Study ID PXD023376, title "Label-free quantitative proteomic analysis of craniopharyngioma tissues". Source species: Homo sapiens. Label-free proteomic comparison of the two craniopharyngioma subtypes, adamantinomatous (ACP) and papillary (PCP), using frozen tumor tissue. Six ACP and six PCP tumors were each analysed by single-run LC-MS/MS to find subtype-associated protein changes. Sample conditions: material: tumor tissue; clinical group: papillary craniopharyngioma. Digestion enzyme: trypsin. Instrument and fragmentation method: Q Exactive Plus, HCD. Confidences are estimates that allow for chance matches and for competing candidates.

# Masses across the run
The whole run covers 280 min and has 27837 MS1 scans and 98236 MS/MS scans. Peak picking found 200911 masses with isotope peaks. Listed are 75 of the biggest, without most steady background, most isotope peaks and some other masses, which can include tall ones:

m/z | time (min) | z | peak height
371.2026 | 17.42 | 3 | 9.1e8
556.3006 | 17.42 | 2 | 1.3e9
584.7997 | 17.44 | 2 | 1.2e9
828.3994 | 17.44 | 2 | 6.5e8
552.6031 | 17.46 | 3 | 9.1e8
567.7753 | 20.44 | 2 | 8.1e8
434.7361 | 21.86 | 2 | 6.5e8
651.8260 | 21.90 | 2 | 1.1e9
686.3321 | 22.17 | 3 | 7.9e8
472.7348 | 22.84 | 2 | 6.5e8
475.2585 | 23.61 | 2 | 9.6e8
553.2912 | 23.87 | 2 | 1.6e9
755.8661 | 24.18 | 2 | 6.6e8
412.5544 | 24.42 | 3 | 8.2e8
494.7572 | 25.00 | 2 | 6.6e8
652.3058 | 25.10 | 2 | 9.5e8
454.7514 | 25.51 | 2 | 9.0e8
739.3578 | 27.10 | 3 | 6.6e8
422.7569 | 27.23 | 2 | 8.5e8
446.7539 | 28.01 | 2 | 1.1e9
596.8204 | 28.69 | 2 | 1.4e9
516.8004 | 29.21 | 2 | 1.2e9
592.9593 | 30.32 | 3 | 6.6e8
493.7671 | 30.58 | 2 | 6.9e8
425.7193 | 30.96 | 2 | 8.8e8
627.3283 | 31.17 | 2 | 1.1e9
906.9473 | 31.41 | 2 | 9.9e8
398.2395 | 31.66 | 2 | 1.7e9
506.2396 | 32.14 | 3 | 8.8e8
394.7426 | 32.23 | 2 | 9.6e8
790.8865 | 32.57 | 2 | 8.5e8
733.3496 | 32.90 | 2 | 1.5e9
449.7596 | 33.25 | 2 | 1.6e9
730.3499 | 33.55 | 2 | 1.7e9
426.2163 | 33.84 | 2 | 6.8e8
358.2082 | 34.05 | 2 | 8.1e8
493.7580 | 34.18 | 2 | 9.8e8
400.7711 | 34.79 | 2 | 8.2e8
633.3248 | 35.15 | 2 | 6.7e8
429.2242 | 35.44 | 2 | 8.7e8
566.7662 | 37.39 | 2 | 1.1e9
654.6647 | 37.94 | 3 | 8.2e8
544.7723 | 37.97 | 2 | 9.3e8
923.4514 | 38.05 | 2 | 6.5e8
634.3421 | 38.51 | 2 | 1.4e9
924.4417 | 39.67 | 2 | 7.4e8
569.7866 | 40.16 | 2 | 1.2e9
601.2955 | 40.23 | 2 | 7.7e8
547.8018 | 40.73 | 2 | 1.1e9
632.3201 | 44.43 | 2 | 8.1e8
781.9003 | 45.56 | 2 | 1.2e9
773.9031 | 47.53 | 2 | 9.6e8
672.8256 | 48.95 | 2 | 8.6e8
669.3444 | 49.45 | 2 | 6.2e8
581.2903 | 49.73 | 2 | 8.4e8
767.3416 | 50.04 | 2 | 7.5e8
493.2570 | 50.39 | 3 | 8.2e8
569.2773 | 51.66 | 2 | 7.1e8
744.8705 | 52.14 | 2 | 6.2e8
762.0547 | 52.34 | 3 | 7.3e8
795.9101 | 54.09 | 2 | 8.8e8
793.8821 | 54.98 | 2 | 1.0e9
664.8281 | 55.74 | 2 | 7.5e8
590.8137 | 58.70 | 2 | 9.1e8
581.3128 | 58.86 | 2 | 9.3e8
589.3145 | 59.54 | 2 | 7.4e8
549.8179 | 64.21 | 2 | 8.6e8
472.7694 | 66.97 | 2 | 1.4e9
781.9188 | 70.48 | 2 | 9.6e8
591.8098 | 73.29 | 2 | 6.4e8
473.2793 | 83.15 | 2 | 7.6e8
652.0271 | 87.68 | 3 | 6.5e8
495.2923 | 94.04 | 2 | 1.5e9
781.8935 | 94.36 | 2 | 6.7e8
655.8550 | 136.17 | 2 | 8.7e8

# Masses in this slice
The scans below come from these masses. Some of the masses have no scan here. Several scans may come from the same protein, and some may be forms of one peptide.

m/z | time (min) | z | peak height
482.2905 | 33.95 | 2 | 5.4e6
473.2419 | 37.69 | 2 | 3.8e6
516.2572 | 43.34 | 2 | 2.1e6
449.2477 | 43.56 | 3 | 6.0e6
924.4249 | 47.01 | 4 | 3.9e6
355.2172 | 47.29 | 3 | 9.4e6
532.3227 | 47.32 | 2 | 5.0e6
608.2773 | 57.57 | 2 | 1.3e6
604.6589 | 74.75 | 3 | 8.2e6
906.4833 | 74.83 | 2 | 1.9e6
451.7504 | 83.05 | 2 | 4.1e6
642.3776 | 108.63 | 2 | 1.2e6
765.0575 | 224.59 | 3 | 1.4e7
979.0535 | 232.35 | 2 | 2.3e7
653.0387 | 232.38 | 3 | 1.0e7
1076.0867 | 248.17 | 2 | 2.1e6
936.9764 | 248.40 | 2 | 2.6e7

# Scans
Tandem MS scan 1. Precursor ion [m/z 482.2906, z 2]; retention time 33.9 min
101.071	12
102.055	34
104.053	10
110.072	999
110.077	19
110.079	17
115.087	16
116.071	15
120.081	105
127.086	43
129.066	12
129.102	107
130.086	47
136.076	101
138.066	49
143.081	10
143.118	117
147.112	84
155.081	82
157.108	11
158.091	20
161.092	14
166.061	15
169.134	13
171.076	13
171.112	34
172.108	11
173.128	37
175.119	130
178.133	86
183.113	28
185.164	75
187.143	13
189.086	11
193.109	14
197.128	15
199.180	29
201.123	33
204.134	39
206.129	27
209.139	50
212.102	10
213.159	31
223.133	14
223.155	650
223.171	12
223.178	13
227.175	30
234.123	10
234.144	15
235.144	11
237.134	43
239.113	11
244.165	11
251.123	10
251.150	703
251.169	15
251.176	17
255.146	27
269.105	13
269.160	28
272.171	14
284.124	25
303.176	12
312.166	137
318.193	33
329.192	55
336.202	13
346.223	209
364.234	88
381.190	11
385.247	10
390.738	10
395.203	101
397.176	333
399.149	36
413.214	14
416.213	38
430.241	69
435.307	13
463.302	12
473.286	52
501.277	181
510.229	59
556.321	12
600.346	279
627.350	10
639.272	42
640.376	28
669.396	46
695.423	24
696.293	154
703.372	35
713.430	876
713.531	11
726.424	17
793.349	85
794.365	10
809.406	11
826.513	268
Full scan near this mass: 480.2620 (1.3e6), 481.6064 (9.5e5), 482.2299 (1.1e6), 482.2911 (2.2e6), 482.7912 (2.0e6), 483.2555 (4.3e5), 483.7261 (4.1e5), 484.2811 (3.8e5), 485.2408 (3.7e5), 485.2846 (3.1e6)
Fragment annotation: 110.07 [H immonium] | 127.09 [internal-PG-CO] | 143.12 [internal-VA-CO] | 155.08 [internal-PG] | 157.11 [y1-H2O] | 158.09 [y1-NH3] | 171.11 [internal-VA] | 175.12 [y1] | 185.16 [internal-LV-CO] | 199.18 [internal-LL-CO] | 213.16 [internal-LV] | 223.16 [a2] | 227.18 [internal-LL] | 251.15 [b2] | 312.17 [y3-NH3] | 329.19 [y3] | 346.22 [b3-H2O] | 364.23 [b3] | 413.21 [y4-NH3] | 430.24 [y4] | 435.31 [a4] | 463.30 [b4] | 473.29 [prec-H2O++] | 501.28 [y5] | 600.35 [y6] | 695.42 [y7-H2O] | 713.43 [y7] | 826.51 [y8]
Peptide: HLLVATPGR
Probability: 98%

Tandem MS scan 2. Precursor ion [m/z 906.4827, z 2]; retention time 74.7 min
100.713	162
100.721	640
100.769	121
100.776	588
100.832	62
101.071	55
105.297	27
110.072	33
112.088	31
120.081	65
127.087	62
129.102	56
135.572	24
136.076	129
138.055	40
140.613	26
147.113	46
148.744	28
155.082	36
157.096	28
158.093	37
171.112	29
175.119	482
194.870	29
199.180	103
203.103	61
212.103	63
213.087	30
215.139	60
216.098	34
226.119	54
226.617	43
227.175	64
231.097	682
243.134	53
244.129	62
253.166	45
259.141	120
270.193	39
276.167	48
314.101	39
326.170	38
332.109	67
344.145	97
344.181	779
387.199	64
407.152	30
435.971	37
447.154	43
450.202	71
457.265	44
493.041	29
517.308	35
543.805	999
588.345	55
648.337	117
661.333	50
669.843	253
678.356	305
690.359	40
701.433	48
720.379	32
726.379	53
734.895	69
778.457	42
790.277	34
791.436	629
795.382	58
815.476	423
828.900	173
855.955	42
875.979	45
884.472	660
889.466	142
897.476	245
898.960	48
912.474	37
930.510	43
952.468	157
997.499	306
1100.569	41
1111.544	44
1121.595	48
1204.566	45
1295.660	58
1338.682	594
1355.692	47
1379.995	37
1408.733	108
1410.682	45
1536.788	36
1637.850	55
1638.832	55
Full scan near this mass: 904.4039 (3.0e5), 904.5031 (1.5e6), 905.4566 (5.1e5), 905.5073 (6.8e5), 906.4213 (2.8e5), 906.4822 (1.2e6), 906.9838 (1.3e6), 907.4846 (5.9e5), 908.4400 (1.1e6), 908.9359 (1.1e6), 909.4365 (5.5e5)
Fragment annotation: 101.07 [Q immonium] | 112.09 [R-NH3 immonium] | 127.09 [internal-PG-CO] | 155.08 [internal-PG] | 158.09 [y1-NH3] | 175.12 [y1] | 199.18 [internal-LL-CO] | 203.10 [a2] | 213.09 [b2-H2O] | 215.14 [internal-EL-CO] | 227.18 [internal-LL] | 231.10 [b2] | 243.13 [internal-EL] | 259.14 [y2-NH3] | 276.17 [y2] | 326.17 [b3-H2O] | 344.18 [b3] | 387.20 [y3-NH3] | 457.27 [b4] | 517.31 [y4] | 543.81 [y9++] | 588.35 [y5] | 648.34 [b12++] | 669.84 [y12-NH3++] | 678.36 [y12++] | 701.43 [y6] | 726.38 [b7] | 734.90 [y13++] | 791.44 [y14++] | 815.48 [y7] | 855.96 [y15++] | 897.48 [prec-H2O++] | 912.47 [y8-H2O] | 930.51 [y8] | 997.50 [b9] | 1111.54 [b10] | 1295.66 [b12] | 1338.68 [y12-NH3] | 1355.69 [y12] | 1408.73 [b13] | 1536.79 [b14] | 1637.85 [b15]
Peptide: TELLPGDRDNLAIQTR
Probability: 99%

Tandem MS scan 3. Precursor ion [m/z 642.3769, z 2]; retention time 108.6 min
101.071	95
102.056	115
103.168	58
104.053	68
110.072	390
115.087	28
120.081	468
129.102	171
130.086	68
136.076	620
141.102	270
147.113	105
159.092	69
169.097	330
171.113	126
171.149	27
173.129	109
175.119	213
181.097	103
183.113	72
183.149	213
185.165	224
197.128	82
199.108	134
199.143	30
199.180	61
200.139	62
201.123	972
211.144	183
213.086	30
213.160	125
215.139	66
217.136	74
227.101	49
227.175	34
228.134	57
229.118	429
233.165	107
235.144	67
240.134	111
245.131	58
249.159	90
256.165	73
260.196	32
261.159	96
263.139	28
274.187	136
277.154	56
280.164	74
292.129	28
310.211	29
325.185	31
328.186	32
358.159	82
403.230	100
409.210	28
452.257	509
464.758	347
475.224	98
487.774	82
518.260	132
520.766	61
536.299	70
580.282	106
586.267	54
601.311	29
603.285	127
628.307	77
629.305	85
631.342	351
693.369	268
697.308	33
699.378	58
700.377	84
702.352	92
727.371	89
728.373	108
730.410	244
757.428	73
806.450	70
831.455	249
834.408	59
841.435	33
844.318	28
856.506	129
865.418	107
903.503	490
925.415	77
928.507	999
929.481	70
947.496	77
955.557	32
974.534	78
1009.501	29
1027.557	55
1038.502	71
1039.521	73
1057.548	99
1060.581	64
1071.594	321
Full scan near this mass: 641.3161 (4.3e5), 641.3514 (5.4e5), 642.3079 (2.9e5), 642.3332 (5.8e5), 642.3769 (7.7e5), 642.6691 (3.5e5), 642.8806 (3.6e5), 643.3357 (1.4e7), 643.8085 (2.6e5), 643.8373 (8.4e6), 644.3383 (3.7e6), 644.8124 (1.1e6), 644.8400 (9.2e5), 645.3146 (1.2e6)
Fragment annotation: 101.07 [Q immonium] | 136.08 [Y immonium] | 175.12 [y1] | 185.17 [a2] | 213.16 [b2] | 310.21 [b3] | 452.26 [y8++] | 487.77 [y9++] | 536.30 [y10++] | 580.28 [y5] | 693.37 [y6] | 806.45 [y7] | 903.50 [y8] | 974.53 [y9] | 1071.59 [y10]
Peptide: VLPAPILQYGGR
Probability: 99%

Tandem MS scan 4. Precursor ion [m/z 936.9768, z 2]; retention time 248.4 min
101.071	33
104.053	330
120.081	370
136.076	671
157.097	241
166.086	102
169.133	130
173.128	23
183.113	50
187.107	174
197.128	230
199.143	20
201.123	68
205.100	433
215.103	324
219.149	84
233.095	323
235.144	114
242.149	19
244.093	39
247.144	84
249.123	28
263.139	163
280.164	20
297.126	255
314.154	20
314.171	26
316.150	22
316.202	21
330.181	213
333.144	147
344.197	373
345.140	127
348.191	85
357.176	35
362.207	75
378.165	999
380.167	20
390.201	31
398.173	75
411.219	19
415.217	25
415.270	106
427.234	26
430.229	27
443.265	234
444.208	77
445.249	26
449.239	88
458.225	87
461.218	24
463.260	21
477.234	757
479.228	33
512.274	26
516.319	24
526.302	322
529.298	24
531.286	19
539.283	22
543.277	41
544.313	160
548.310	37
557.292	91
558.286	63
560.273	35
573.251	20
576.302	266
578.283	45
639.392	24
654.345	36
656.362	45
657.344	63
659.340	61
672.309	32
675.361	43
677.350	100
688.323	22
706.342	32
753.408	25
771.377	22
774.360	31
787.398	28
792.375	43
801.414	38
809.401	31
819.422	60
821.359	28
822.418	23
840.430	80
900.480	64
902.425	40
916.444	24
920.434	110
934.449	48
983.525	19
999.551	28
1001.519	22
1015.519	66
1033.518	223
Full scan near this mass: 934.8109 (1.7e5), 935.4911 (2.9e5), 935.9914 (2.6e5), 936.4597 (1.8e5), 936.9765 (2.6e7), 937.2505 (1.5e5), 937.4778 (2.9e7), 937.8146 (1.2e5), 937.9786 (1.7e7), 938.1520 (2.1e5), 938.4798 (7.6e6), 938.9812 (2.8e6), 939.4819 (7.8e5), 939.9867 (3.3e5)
Fragment annotation: 101.07 [Q immonium] | 104.05 [M immonium] | 120.08 [F immonium] | 136.08 [Y immonium] | 166.09 [y1] | 169.13 [internal-PV-CO] | 173.13 [internal-VT-CO] | 183.11 [internal-VT-H2O] | 187.11 [a2] | 197.13 [internal-PV] | 199.14 [internal-VV] | 201.12 [internal-VT] | 205.10 [internal-TM-CO] | 215.10 [b2] | 219.15 [internal-VF-CO] | 233.10 [internal-TM] | 235.14 [internal-VY-CO] | 242.15 [internal-QI] | 244.09 [internal-DQ] | 247.14 [internal-VF] | 263.14 [internal-VY] | 297.13 [y2] | 316.15 [internal-VTD] | 330.18 [internal-FVT-H2O] | 344.20 [internal-PVF] | 345.14 [internal-TDQ] | 348.19 [internal-FVT] | 357.18 [internal-DQI] | 362.21 [internal-VYV] | 378.17 [b3] | 380.17 [y3-H2O] | 398.17 [y3] | 415.22 [internal-VVTD] | 443.27 [internal-PVFV] | 444.21 [internal-VTDQ] | 449.24 [a4] | 458.23 [internal-TDQI] | 477.23 [b4] | 479.23 [y4-H2O] | 544.31 [internal-PVFVT] | 548.31 [a5] | 558.29 [b5-H2O] | 576.30 [b5] | 659.34 [b6-H2O] | 677.35 [b6] | 774.36 [b7-H2O] | 792.38 [b7] | 822.42 [y7-H2O] | 840.43 [y7] | 902.43 [b8-H2O] | 920.43 [b8] | 1033.52 [b9]
Peptide: DVYVVTDQIPVFVTMF
Probability: 99%

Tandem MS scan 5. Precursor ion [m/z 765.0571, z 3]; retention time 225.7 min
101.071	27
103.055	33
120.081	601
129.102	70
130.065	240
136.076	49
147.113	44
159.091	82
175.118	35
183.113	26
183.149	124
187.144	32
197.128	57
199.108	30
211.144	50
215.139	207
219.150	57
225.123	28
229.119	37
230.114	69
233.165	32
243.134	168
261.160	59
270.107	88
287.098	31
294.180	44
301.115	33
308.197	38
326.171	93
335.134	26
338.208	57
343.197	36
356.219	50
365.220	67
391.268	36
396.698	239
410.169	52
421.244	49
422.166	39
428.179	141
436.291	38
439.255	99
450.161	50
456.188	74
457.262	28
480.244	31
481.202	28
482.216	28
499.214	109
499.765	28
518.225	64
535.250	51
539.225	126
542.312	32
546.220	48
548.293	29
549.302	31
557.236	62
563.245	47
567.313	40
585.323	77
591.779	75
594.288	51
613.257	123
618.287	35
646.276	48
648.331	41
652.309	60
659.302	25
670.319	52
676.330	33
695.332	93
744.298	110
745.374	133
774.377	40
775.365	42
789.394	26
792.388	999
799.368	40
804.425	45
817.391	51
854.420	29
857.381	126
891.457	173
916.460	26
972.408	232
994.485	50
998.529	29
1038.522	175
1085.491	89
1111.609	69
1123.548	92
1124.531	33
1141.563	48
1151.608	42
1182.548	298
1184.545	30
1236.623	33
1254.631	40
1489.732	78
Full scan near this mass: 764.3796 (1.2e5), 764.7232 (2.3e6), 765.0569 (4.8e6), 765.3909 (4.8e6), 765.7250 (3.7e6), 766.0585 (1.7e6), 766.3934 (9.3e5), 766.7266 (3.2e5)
Fragment annotation: 120.08 [F immonium] | 136.08 [Y immonium] | 175.12 [y1] | 229.12 [b2] | 287.10 [internal-DGN] | 308.20 [internal-PPI] | 326.17 [internal-PLD] | 335.13 [internal-GNY] | 436.29 [internal-LKPP] | 439.26 [internal-IPLD] | 450.16 [internal-DGNY] | 482.22 [y3] | 499.77 [b9++] | 535.25 [a5] | 546.22 [b5-NH3] | 563.25 [b5] | 591.78 [y9++] | 613.26 [y4] | 648.33 [a6] | 659.30 [b6-NH3] | 676.33 [b6] | 744.30 [y5] | 745.37 [y12++] | 804.43 [b7] | 857.38 [y6] | 972.41 [y7] | 998.53 [b9] | 1085.49 [y8] | 1111.61 [b10] | 1182.55 [y9] | 1489.73 [y12]
Peptide: LDGNYLKPPIPLDLMMC[+57.0215]FR
Probability: 99%
Likely co-fragmented peptide: ELLTQPGDWTLFVPTNDAFK, 3+, precursor 764.72. Ions: 147.11 [y1] | 243.13 [b2] | 294.18 [y2] | 356.22 [b3] | 365.22 [y3] | 457.26 [b4] | 480.24 [y4] | 585.32 [b5] | 594.29 [y5] | 695.33 [y6] | 792.39 [y7] | 854.42 [b8] | 891.46 [y8] | 1038.52 [y9] | 1151.61 [y10] | 1254.63 [b11]

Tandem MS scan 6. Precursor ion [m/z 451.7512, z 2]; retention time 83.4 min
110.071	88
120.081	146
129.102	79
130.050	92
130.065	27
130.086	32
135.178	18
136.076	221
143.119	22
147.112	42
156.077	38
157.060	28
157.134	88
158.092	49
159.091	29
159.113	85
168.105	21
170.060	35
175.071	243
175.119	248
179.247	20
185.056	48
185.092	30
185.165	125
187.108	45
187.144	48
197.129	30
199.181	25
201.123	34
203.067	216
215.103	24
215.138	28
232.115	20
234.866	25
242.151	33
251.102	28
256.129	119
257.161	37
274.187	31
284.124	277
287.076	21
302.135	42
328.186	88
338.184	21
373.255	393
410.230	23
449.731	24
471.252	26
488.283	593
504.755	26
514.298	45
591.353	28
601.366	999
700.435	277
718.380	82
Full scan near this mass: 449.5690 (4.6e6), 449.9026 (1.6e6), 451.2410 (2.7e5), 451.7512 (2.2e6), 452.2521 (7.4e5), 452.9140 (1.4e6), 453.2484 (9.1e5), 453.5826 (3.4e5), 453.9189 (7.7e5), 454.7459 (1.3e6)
Fragment annotation: 129.10 [y1-H2O] | 130.09 [y1-NH3] | 147.11 [y1] | 175.07 [a2] | 185.06 [b2-H2O] | 203.07 [b2] | 284.12 [b3-H2O] | 302.14 [b3] | 601.37 [y5] | 700.44 [y6]
Peptide: SDVQNLVK
Probability: 75%

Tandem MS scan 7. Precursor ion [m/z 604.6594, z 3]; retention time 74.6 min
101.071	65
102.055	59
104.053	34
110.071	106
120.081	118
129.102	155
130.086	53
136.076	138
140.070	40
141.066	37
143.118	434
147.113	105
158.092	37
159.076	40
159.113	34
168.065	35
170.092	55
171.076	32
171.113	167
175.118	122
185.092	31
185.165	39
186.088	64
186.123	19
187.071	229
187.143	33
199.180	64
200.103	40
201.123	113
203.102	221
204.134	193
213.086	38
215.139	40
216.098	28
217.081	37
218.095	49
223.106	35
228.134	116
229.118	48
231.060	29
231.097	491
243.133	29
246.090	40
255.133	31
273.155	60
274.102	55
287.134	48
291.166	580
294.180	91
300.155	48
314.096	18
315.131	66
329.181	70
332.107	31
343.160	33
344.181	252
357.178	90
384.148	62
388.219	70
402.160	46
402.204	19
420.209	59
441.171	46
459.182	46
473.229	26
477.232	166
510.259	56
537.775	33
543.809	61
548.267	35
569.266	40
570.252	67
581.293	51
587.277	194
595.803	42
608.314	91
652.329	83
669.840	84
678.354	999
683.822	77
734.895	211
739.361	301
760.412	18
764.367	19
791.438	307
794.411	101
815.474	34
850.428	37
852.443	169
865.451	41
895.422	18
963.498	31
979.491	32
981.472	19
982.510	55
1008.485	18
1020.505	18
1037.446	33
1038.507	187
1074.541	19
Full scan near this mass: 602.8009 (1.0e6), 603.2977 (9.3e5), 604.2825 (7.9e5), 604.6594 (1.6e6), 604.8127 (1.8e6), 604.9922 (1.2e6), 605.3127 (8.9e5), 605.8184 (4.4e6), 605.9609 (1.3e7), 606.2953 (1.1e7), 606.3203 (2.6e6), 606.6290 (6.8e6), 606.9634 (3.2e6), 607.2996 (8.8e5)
Same neutral mass as scan 2, at another charge and at about the same time. The peaks in common include that scan's b2, b3, y1, y7, y9++, y12++, y13++ and y14++.
Fragment annotation: 101.07 [Q immonium] | 102.06 [E immonium] | 158.09 [y1-NH3] | 175.12 [y1] | 203.10 [a2] | 213.09 [b2-H2O] | 231.10 [b2] | 343.16 [internal-DNL] | 344.18 [b3] | 543.81 [y9++] | 669.84 [y12-NH3++] | 678.35 [y12++] | 734.90 [y13++] | 791.44 [y14++] | 815.47 [y7] | 979.49 [b9-H2O]
Peptide: TELLPGDRDNLAIQTR
Probability: 90%

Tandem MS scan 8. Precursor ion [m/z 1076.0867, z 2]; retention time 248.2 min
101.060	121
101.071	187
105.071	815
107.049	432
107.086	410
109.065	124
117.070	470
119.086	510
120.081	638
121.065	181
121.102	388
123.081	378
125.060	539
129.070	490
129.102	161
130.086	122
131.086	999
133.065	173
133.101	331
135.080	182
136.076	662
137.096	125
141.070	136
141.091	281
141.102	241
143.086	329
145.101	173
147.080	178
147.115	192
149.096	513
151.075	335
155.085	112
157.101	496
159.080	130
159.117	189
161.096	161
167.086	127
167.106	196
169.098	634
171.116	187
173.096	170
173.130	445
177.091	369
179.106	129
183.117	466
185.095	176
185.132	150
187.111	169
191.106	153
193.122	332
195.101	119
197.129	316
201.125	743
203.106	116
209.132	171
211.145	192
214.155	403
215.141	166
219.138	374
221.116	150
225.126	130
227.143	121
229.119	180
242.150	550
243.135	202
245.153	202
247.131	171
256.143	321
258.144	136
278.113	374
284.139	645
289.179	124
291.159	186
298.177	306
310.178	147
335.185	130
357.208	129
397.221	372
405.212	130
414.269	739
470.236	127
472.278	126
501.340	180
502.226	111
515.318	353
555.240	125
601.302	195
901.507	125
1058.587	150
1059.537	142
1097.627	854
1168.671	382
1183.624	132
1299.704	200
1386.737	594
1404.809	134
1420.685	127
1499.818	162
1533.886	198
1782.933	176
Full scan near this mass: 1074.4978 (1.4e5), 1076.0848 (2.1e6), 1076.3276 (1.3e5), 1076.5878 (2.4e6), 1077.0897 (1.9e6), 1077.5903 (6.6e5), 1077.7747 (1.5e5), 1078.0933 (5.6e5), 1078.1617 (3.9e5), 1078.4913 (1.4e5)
Fragment annotation: 129.10 [y1-H2O] | 130.09 [y1-NH3] | 147.12 [y1] | 173.13 [a2] | 201.13 [b2] | 298.18 [b3] | 414.27 [y4] | 515.32 [y5] | 901.51 [y8] | 1097.63 [y10] | 1168.67 [y11] | 1299.70 [y12] | 1386.74 [y13] | 1499.82 [y14] | 1782.93 [y16]
Peptide: SLPAPWLSMAPVSWITPGLK
Probability: 99%

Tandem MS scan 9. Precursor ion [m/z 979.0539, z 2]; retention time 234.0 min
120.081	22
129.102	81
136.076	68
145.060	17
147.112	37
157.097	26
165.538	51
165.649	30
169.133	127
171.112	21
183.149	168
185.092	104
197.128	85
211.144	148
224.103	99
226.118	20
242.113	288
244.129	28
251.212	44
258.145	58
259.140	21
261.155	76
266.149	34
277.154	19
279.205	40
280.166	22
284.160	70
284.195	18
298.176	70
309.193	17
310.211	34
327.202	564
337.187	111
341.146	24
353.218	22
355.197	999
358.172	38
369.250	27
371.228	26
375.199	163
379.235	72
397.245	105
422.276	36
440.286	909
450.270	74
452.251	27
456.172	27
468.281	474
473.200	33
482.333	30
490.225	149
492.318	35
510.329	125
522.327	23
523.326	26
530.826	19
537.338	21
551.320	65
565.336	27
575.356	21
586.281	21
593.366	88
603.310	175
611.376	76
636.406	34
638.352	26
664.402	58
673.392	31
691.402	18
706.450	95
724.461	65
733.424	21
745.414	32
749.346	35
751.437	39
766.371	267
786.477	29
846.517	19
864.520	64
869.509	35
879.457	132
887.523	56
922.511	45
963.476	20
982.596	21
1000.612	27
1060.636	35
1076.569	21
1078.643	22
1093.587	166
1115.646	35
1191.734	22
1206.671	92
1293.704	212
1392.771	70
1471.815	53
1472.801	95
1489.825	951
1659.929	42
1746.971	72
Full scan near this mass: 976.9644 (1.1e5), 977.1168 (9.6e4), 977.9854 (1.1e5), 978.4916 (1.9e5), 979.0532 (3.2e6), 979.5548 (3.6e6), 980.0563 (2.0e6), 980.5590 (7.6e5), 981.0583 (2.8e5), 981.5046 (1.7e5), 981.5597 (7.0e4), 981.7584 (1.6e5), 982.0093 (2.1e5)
Fragment annotation: 129.10 [y1-H2O] | 136.08 [Y immonium] | 145.06 [internal-SG] | 147.11 [y1] | 157.10 [internal-PS-CO] | 169.13 [internal-PV-CO] | 171.11 [internal-GL] | 183.15 [a2] | 185.09 [internal-PS] | 197.13 [internal-PV] | 211.14 [b2] | 224.10 [internal-PSG-H2O] | 242.11 [internal-PSG] | 244.13 [y2-NH3] | 258.15 [internal-SGL] | 261.16 [y2] | 266.15 [internal-PVS-H2O] | 277.15 [internal-LY] | 280.17 [b3-H2O] | 284.16 [internal-PVS] | 298.18 [b3] | 310.21 [internal-LPV] | 327.20 [a4] | 337.19 [b4-H2O] | 355.20 [b4] | 358.17 [y3-NH3] | 375.20 [y3] | 397.25 [internal-LPVS] | 440.29 [a5] | 450.27 [b5-H2O] | 452.25 [internal-PSGLP] | 468.28 [b5] | 473.20 [y4-NH3] | 490.23 [y4] | 510.33 [internal-PVSLL] | 537.34 [a6] | 551.32 [internal-PSGLPV] | 565.34 [b6] | 586.28 [y5-NH3] | 603.31 [y5] | 611.38 [internal-PVSLLT] | 636.41 [a7] | 638.35 [y11-H2O++] | 664.40 [b7] | 733.42 [b8-H2O] | 745.41 [y13++] | 749.35 [y6-NH3] | 751.44 [b8] | 766.37 [y6] | 864.52 [b9] | 879.46 [y7] | 922.51 [y17++] | 963.48 [y8-NH3] | 1060.64 [b11-H2O] | 1076.57 [y9-NH3] | 1078.64 [b11] | 1093.59 [y9] | 1191.73 [b12] | 1206.67 [y10] | 1293.70 [y11] | 1392.77 [y12] | 1471.82 [y13-H2O] | 1472.80 [y13-NH3] | 1489.83 [y13] | 1659.93 [y15] | 1746.97 [y16]
Peptide: LPSGLPVSLLTLYLDNNK
Probability: 99%

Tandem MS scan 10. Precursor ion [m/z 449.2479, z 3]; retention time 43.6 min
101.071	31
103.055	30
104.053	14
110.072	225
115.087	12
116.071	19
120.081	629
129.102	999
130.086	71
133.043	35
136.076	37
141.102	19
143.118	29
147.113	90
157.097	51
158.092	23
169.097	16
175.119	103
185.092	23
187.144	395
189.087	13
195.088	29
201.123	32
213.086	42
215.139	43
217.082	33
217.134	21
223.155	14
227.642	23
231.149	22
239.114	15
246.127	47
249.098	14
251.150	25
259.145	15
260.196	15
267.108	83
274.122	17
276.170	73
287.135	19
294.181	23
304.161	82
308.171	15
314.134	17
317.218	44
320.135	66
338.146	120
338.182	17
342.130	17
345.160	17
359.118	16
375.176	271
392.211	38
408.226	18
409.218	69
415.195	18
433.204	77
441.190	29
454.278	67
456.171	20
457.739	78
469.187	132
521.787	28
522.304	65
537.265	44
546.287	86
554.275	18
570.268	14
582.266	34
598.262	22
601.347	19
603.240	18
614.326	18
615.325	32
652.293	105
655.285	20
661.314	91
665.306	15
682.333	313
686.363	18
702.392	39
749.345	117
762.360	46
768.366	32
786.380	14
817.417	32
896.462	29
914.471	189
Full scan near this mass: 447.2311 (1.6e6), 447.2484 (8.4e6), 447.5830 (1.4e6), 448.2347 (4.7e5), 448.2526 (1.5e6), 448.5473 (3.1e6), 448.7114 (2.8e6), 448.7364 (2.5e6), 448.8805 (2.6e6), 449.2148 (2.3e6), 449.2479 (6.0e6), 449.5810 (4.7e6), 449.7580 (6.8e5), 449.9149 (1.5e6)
Fragment annotation: 110.07 [H immonium] | 120.08 [F immonium] | 129.10 [a2] | 130.09 [y1-NH3] | 147.11 [y1] | 157.10 [b2] | 185.09 [internal-PD-CO] | 189.09 [internal-DT-CO] | 195.09 [internal-HG] | 213.09 [internal-PD] | 217.08 [internal-DT] | 227.64 [y4++] | 260.20 [y2] | 276.17 [a3] | 304.16 [b3] | 308.17 [internal-HGL] | 314.13 [internal-PDT] | 317.22 [y3] | 409.22 [y7++] | 454.28 [y4] | 457.74 [y8++] | 521.79 [y9++] | 598.26 [internal-PDTFH] | 601.35 [y5] | 655.29 [internal-PDTFHG] | 702.39 [y6] | 817.42 [y7] | 896.46 [y8-H2O] | 914.47 [y8]
Peptide: GVFKPDTFHGLK
Probability: 99%

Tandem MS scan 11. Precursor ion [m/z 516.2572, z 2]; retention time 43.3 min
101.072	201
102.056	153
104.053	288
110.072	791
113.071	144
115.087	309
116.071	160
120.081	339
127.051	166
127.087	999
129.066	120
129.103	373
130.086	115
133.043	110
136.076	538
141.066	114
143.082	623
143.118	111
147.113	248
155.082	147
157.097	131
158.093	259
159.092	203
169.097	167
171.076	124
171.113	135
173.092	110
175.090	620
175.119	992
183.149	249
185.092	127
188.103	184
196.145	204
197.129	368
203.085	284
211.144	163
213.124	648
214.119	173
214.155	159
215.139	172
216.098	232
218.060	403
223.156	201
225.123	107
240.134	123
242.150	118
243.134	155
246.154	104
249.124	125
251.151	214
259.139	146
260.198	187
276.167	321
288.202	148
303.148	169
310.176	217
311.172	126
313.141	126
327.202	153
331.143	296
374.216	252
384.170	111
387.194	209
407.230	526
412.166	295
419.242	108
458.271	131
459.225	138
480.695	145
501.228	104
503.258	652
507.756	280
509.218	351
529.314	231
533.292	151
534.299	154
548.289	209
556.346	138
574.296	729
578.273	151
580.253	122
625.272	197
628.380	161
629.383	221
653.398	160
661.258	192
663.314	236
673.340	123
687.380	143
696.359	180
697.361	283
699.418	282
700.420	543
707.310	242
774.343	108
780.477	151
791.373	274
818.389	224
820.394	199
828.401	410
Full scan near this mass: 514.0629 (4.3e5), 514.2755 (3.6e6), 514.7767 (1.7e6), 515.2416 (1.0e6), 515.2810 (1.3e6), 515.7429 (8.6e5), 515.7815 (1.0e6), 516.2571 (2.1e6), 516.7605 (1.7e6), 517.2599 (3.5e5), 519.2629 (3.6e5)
Fragment annotation: 115.09 [a2] | 116.07 [y1] | 133.04 [C(cam) immonium] | 143.08 [b2] | 213.12 [y2] | 214.12 [b3] | 310.18 [y3] | 311.17 [b4] | 407.23 [y4] | 625.27 [b7] | 818.39 [y8]
Peptide: AAAPGPC[+57.0215]PPPP
Probability: 70%

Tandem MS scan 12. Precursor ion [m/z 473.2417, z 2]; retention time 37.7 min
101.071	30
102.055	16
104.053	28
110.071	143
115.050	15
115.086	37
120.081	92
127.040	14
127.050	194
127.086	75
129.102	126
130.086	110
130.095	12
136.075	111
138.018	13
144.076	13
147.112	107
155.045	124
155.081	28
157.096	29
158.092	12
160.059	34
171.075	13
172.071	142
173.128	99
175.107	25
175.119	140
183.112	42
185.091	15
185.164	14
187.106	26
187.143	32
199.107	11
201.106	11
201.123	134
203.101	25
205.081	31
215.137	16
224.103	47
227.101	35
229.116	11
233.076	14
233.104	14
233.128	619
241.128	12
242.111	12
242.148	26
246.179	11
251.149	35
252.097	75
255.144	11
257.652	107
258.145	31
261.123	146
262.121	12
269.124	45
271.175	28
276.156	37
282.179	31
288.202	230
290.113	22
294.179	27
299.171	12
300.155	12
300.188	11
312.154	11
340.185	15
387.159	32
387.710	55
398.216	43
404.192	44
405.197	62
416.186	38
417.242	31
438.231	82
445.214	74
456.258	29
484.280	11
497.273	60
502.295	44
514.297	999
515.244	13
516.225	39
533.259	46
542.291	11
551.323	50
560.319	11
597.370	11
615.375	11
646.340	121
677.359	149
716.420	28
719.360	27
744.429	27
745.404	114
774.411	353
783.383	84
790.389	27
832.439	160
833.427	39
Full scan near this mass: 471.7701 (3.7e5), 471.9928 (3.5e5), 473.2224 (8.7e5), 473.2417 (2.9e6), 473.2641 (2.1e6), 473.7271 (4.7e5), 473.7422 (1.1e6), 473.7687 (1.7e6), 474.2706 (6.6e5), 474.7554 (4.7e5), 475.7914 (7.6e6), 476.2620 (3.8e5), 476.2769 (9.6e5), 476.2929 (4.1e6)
Fragment annotation: 102.06 [E immonium] | 136.08 [Y immonium] | 144.08 [a2] | 155.05 [b2-NH3] | 158.09 [y1-NH3] | 172.07 [b2] | 175.12 [y1] | 241.13 [a3] | 252.10 [b3-NH3] | 257.65 [y4++] | 269.12 [b3] | 271.18 [y2-NH3] | 288.20 [y2] | 340.19 [internal-PEL] | 387.71 [y6++] | 417.24 [y3] | 497.27 [y4-NH3] | 514.30 [y4] | 677.36 [y5] | 774.41 [y6]
Peptide: GNPYPELR
Probability: 99%

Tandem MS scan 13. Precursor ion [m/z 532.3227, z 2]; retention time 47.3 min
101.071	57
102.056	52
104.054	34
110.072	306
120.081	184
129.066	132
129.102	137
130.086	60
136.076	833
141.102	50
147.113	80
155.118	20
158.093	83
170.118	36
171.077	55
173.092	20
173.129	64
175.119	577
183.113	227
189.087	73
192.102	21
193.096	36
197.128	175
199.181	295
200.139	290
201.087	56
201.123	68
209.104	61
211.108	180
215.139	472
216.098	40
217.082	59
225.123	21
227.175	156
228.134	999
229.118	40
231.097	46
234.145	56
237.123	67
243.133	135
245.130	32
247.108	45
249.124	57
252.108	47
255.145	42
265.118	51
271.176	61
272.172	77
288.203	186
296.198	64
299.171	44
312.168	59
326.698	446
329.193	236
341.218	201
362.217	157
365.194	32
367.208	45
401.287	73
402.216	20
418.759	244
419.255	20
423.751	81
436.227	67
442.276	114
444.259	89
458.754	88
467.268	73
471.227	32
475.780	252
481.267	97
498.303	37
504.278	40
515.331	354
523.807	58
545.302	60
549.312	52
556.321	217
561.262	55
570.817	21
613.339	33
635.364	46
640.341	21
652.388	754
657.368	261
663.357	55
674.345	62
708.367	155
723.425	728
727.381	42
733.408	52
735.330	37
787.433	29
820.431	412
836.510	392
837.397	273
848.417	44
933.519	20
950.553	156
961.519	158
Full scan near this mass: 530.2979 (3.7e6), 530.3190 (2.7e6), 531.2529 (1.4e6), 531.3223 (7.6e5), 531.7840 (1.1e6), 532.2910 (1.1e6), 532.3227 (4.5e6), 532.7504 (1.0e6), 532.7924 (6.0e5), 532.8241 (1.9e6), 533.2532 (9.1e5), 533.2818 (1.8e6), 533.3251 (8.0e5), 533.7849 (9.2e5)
Fragment annotation: 110.07 [H immonium] | 158.09 [y1-NH3] | 175.12 [y1] | 199.18 [internal-IL-CO] | 200.14 [a2] | 209.10 [internal-AH] | 211.11 [b2-NH3] | 227.18 [internal-IL] | 228.13 [b2] | 252.11 [internal-HN] | 271.18 [y2-NH3] | 288.20 [y2] | 299.17 [internal-NLA] | 326.70 [y5++] | 341.22 [b3] | 362.22 [y6++] | 365.19 [internal-HNI] | 401.29 [y3] | 418.76 [y7++] | 436.23 [internal-NLAH] | 467.27 [y8-NH3++] | 475.78 [y8++] | 498.30 [y4-NH3] | 515.33 [y4] | 523.81 [prec-NH3++] | 549.31 [b5] | 635.36 [y5-NH3] | 652.39 [y5] | 663.36 [b6] | 723.43 [y6] | 836.51 [y7] | 933.52 [y8-NH3] | 950.55 [y8]
Peptide: LNLAHNILR
Probability: 99%

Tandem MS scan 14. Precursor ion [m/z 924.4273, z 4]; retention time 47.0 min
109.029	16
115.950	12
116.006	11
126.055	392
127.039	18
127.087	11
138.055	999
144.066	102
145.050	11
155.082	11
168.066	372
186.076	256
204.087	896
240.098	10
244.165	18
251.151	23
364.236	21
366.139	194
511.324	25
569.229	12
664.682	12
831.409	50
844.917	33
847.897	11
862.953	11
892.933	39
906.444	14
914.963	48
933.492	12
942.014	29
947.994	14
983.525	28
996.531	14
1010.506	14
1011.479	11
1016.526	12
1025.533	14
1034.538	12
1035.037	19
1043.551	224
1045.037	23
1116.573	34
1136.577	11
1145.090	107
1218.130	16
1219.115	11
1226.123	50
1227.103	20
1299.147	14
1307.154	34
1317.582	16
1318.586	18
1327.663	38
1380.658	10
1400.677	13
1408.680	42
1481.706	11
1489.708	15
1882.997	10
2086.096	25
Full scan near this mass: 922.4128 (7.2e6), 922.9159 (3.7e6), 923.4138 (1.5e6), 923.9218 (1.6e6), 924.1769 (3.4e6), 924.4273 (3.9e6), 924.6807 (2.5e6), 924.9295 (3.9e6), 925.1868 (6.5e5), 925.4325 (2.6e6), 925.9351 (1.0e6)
Fragment annotation: 127.09 [internal-GP-CO] | 138.06 [oxonium HexNAc fragment] | 144.07 [oxonium HexNAc fragment] | 155.08 [internal-GP] | 168.07 [oxonium HexNAc-2H2O] | 186.08 [oxonium HexNAc-H2O] | 204.09 [oxonium HexNAc] | 244.17 [y2] | 251.15 [b2] | 364.24 [b3] | 366.14 [oxonium HexHexNAc] | 511.32 [y5] | 942.01 [Y0++] | 1043.55 [Y1++] | 1116.57 [Y1+Fuc++] | 1145.09 [Y2++] | 1218.13 [Y2+Fuc++] | 1226.12 [Y3++] | 1307.15 [Y4++] | 1883.00 [Y0] | 2086.10 [Y1]
Peptide: LHINHNN[+1809.6661]LTESVGPLPK isolated at M+2
Probability: 90%

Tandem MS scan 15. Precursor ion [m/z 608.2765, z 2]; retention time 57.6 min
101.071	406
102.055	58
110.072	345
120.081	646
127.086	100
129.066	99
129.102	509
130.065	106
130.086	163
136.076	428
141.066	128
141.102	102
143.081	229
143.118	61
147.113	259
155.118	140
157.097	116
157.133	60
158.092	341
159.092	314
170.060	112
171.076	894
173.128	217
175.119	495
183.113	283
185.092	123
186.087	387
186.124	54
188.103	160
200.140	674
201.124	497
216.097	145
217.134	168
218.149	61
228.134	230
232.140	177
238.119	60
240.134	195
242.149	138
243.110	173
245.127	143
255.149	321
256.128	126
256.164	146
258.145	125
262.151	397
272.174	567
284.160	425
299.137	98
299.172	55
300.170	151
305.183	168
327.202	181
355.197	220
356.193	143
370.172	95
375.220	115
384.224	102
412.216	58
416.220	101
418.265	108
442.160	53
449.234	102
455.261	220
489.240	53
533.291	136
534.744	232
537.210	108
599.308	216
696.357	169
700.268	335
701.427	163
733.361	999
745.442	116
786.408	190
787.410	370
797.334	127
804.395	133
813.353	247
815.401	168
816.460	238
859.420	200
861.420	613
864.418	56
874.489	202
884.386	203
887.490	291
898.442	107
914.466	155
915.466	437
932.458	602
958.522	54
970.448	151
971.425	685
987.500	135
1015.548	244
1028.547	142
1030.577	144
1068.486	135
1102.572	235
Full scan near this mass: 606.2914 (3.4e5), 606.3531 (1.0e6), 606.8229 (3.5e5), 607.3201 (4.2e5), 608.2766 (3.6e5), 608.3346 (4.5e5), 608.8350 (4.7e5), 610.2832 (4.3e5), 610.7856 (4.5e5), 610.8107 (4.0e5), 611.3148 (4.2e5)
Fragment annotation: 120.08 [F immonium] | 136.08 [Y immonium] | 158.09 [y1-NH3] | 175.12 [y1] | 217.13 [a2] | 245.13 [b2] | 262.15 [y2] | 534.74 [y9++] | 537.21 [y4] | 700.27 [y5] | 813.35 [y6] | 884.39 [y7] | 971.43 [y8] | 1068.49 [y9]
Peptide: FPSALYC[+57.0215]DSR
Probability: 99%

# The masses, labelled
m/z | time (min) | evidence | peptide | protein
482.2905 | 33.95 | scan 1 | HLLVATPGR | DDX3X (or a close relative)
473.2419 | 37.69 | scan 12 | GNPYPELR | ICAM3
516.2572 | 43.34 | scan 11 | AAAPGPC[+57.0215]PPPP (uncertain) | GPNMB, if the peptide is right
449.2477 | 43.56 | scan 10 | GVFKPDTFHGLK | PRELP
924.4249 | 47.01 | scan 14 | LHINHNN[+1809.6661]LTESVGPLPK isolated at M+2 | LUM
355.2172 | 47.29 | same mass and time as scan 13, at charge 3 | LNLAHNILR | PRELP
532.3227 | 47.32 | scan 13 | LNLAHNILR | PRELP
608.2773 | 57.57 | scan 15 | FPSALYC[+57.0215]DSR | PRELP
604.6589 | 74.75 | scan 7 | TELLPGDRDNLAIQTR | IGFBP7
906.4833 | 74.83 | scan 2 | TELLPGDRDNLAIQTR | IGFBP7
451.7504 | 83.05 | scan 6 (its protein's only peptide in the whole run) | SDVQNLVK (uncertain) | CFAP206, if the peptide is right (rests on one peptide)
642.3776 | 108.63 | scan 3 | VLPAPILQYGGR | AGO1
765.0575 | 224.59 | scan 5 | LDGNYLKPPIPLDLMMC[+57.0215]FR | PRELP
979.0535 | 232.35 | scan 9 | LPSGLPVSLLTLYLDNNK | LUM
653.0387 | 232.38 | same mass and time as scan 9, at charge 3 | LPSGLPVSLLTLYLDNNK | LUM
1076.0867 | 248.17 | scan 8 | SLPAPWLSMAPVSWITPGLK | A1BG
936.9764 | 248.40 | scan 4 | DVYVVTDQIPVFVTMF | GPNMB

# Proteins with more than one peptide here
- Scans 5, 10, 13 and 15: 4 peptides of Prolargin (PRELP, P51888). These scans cover residues 83-92, 210-221, 226-234 and 357-375 of its 382 residues.
- Scans 9 and 14: 2 peptides of Lumican (LUM, P51884). These scans cover residues 121-137 and 199-216 of its 338 residues.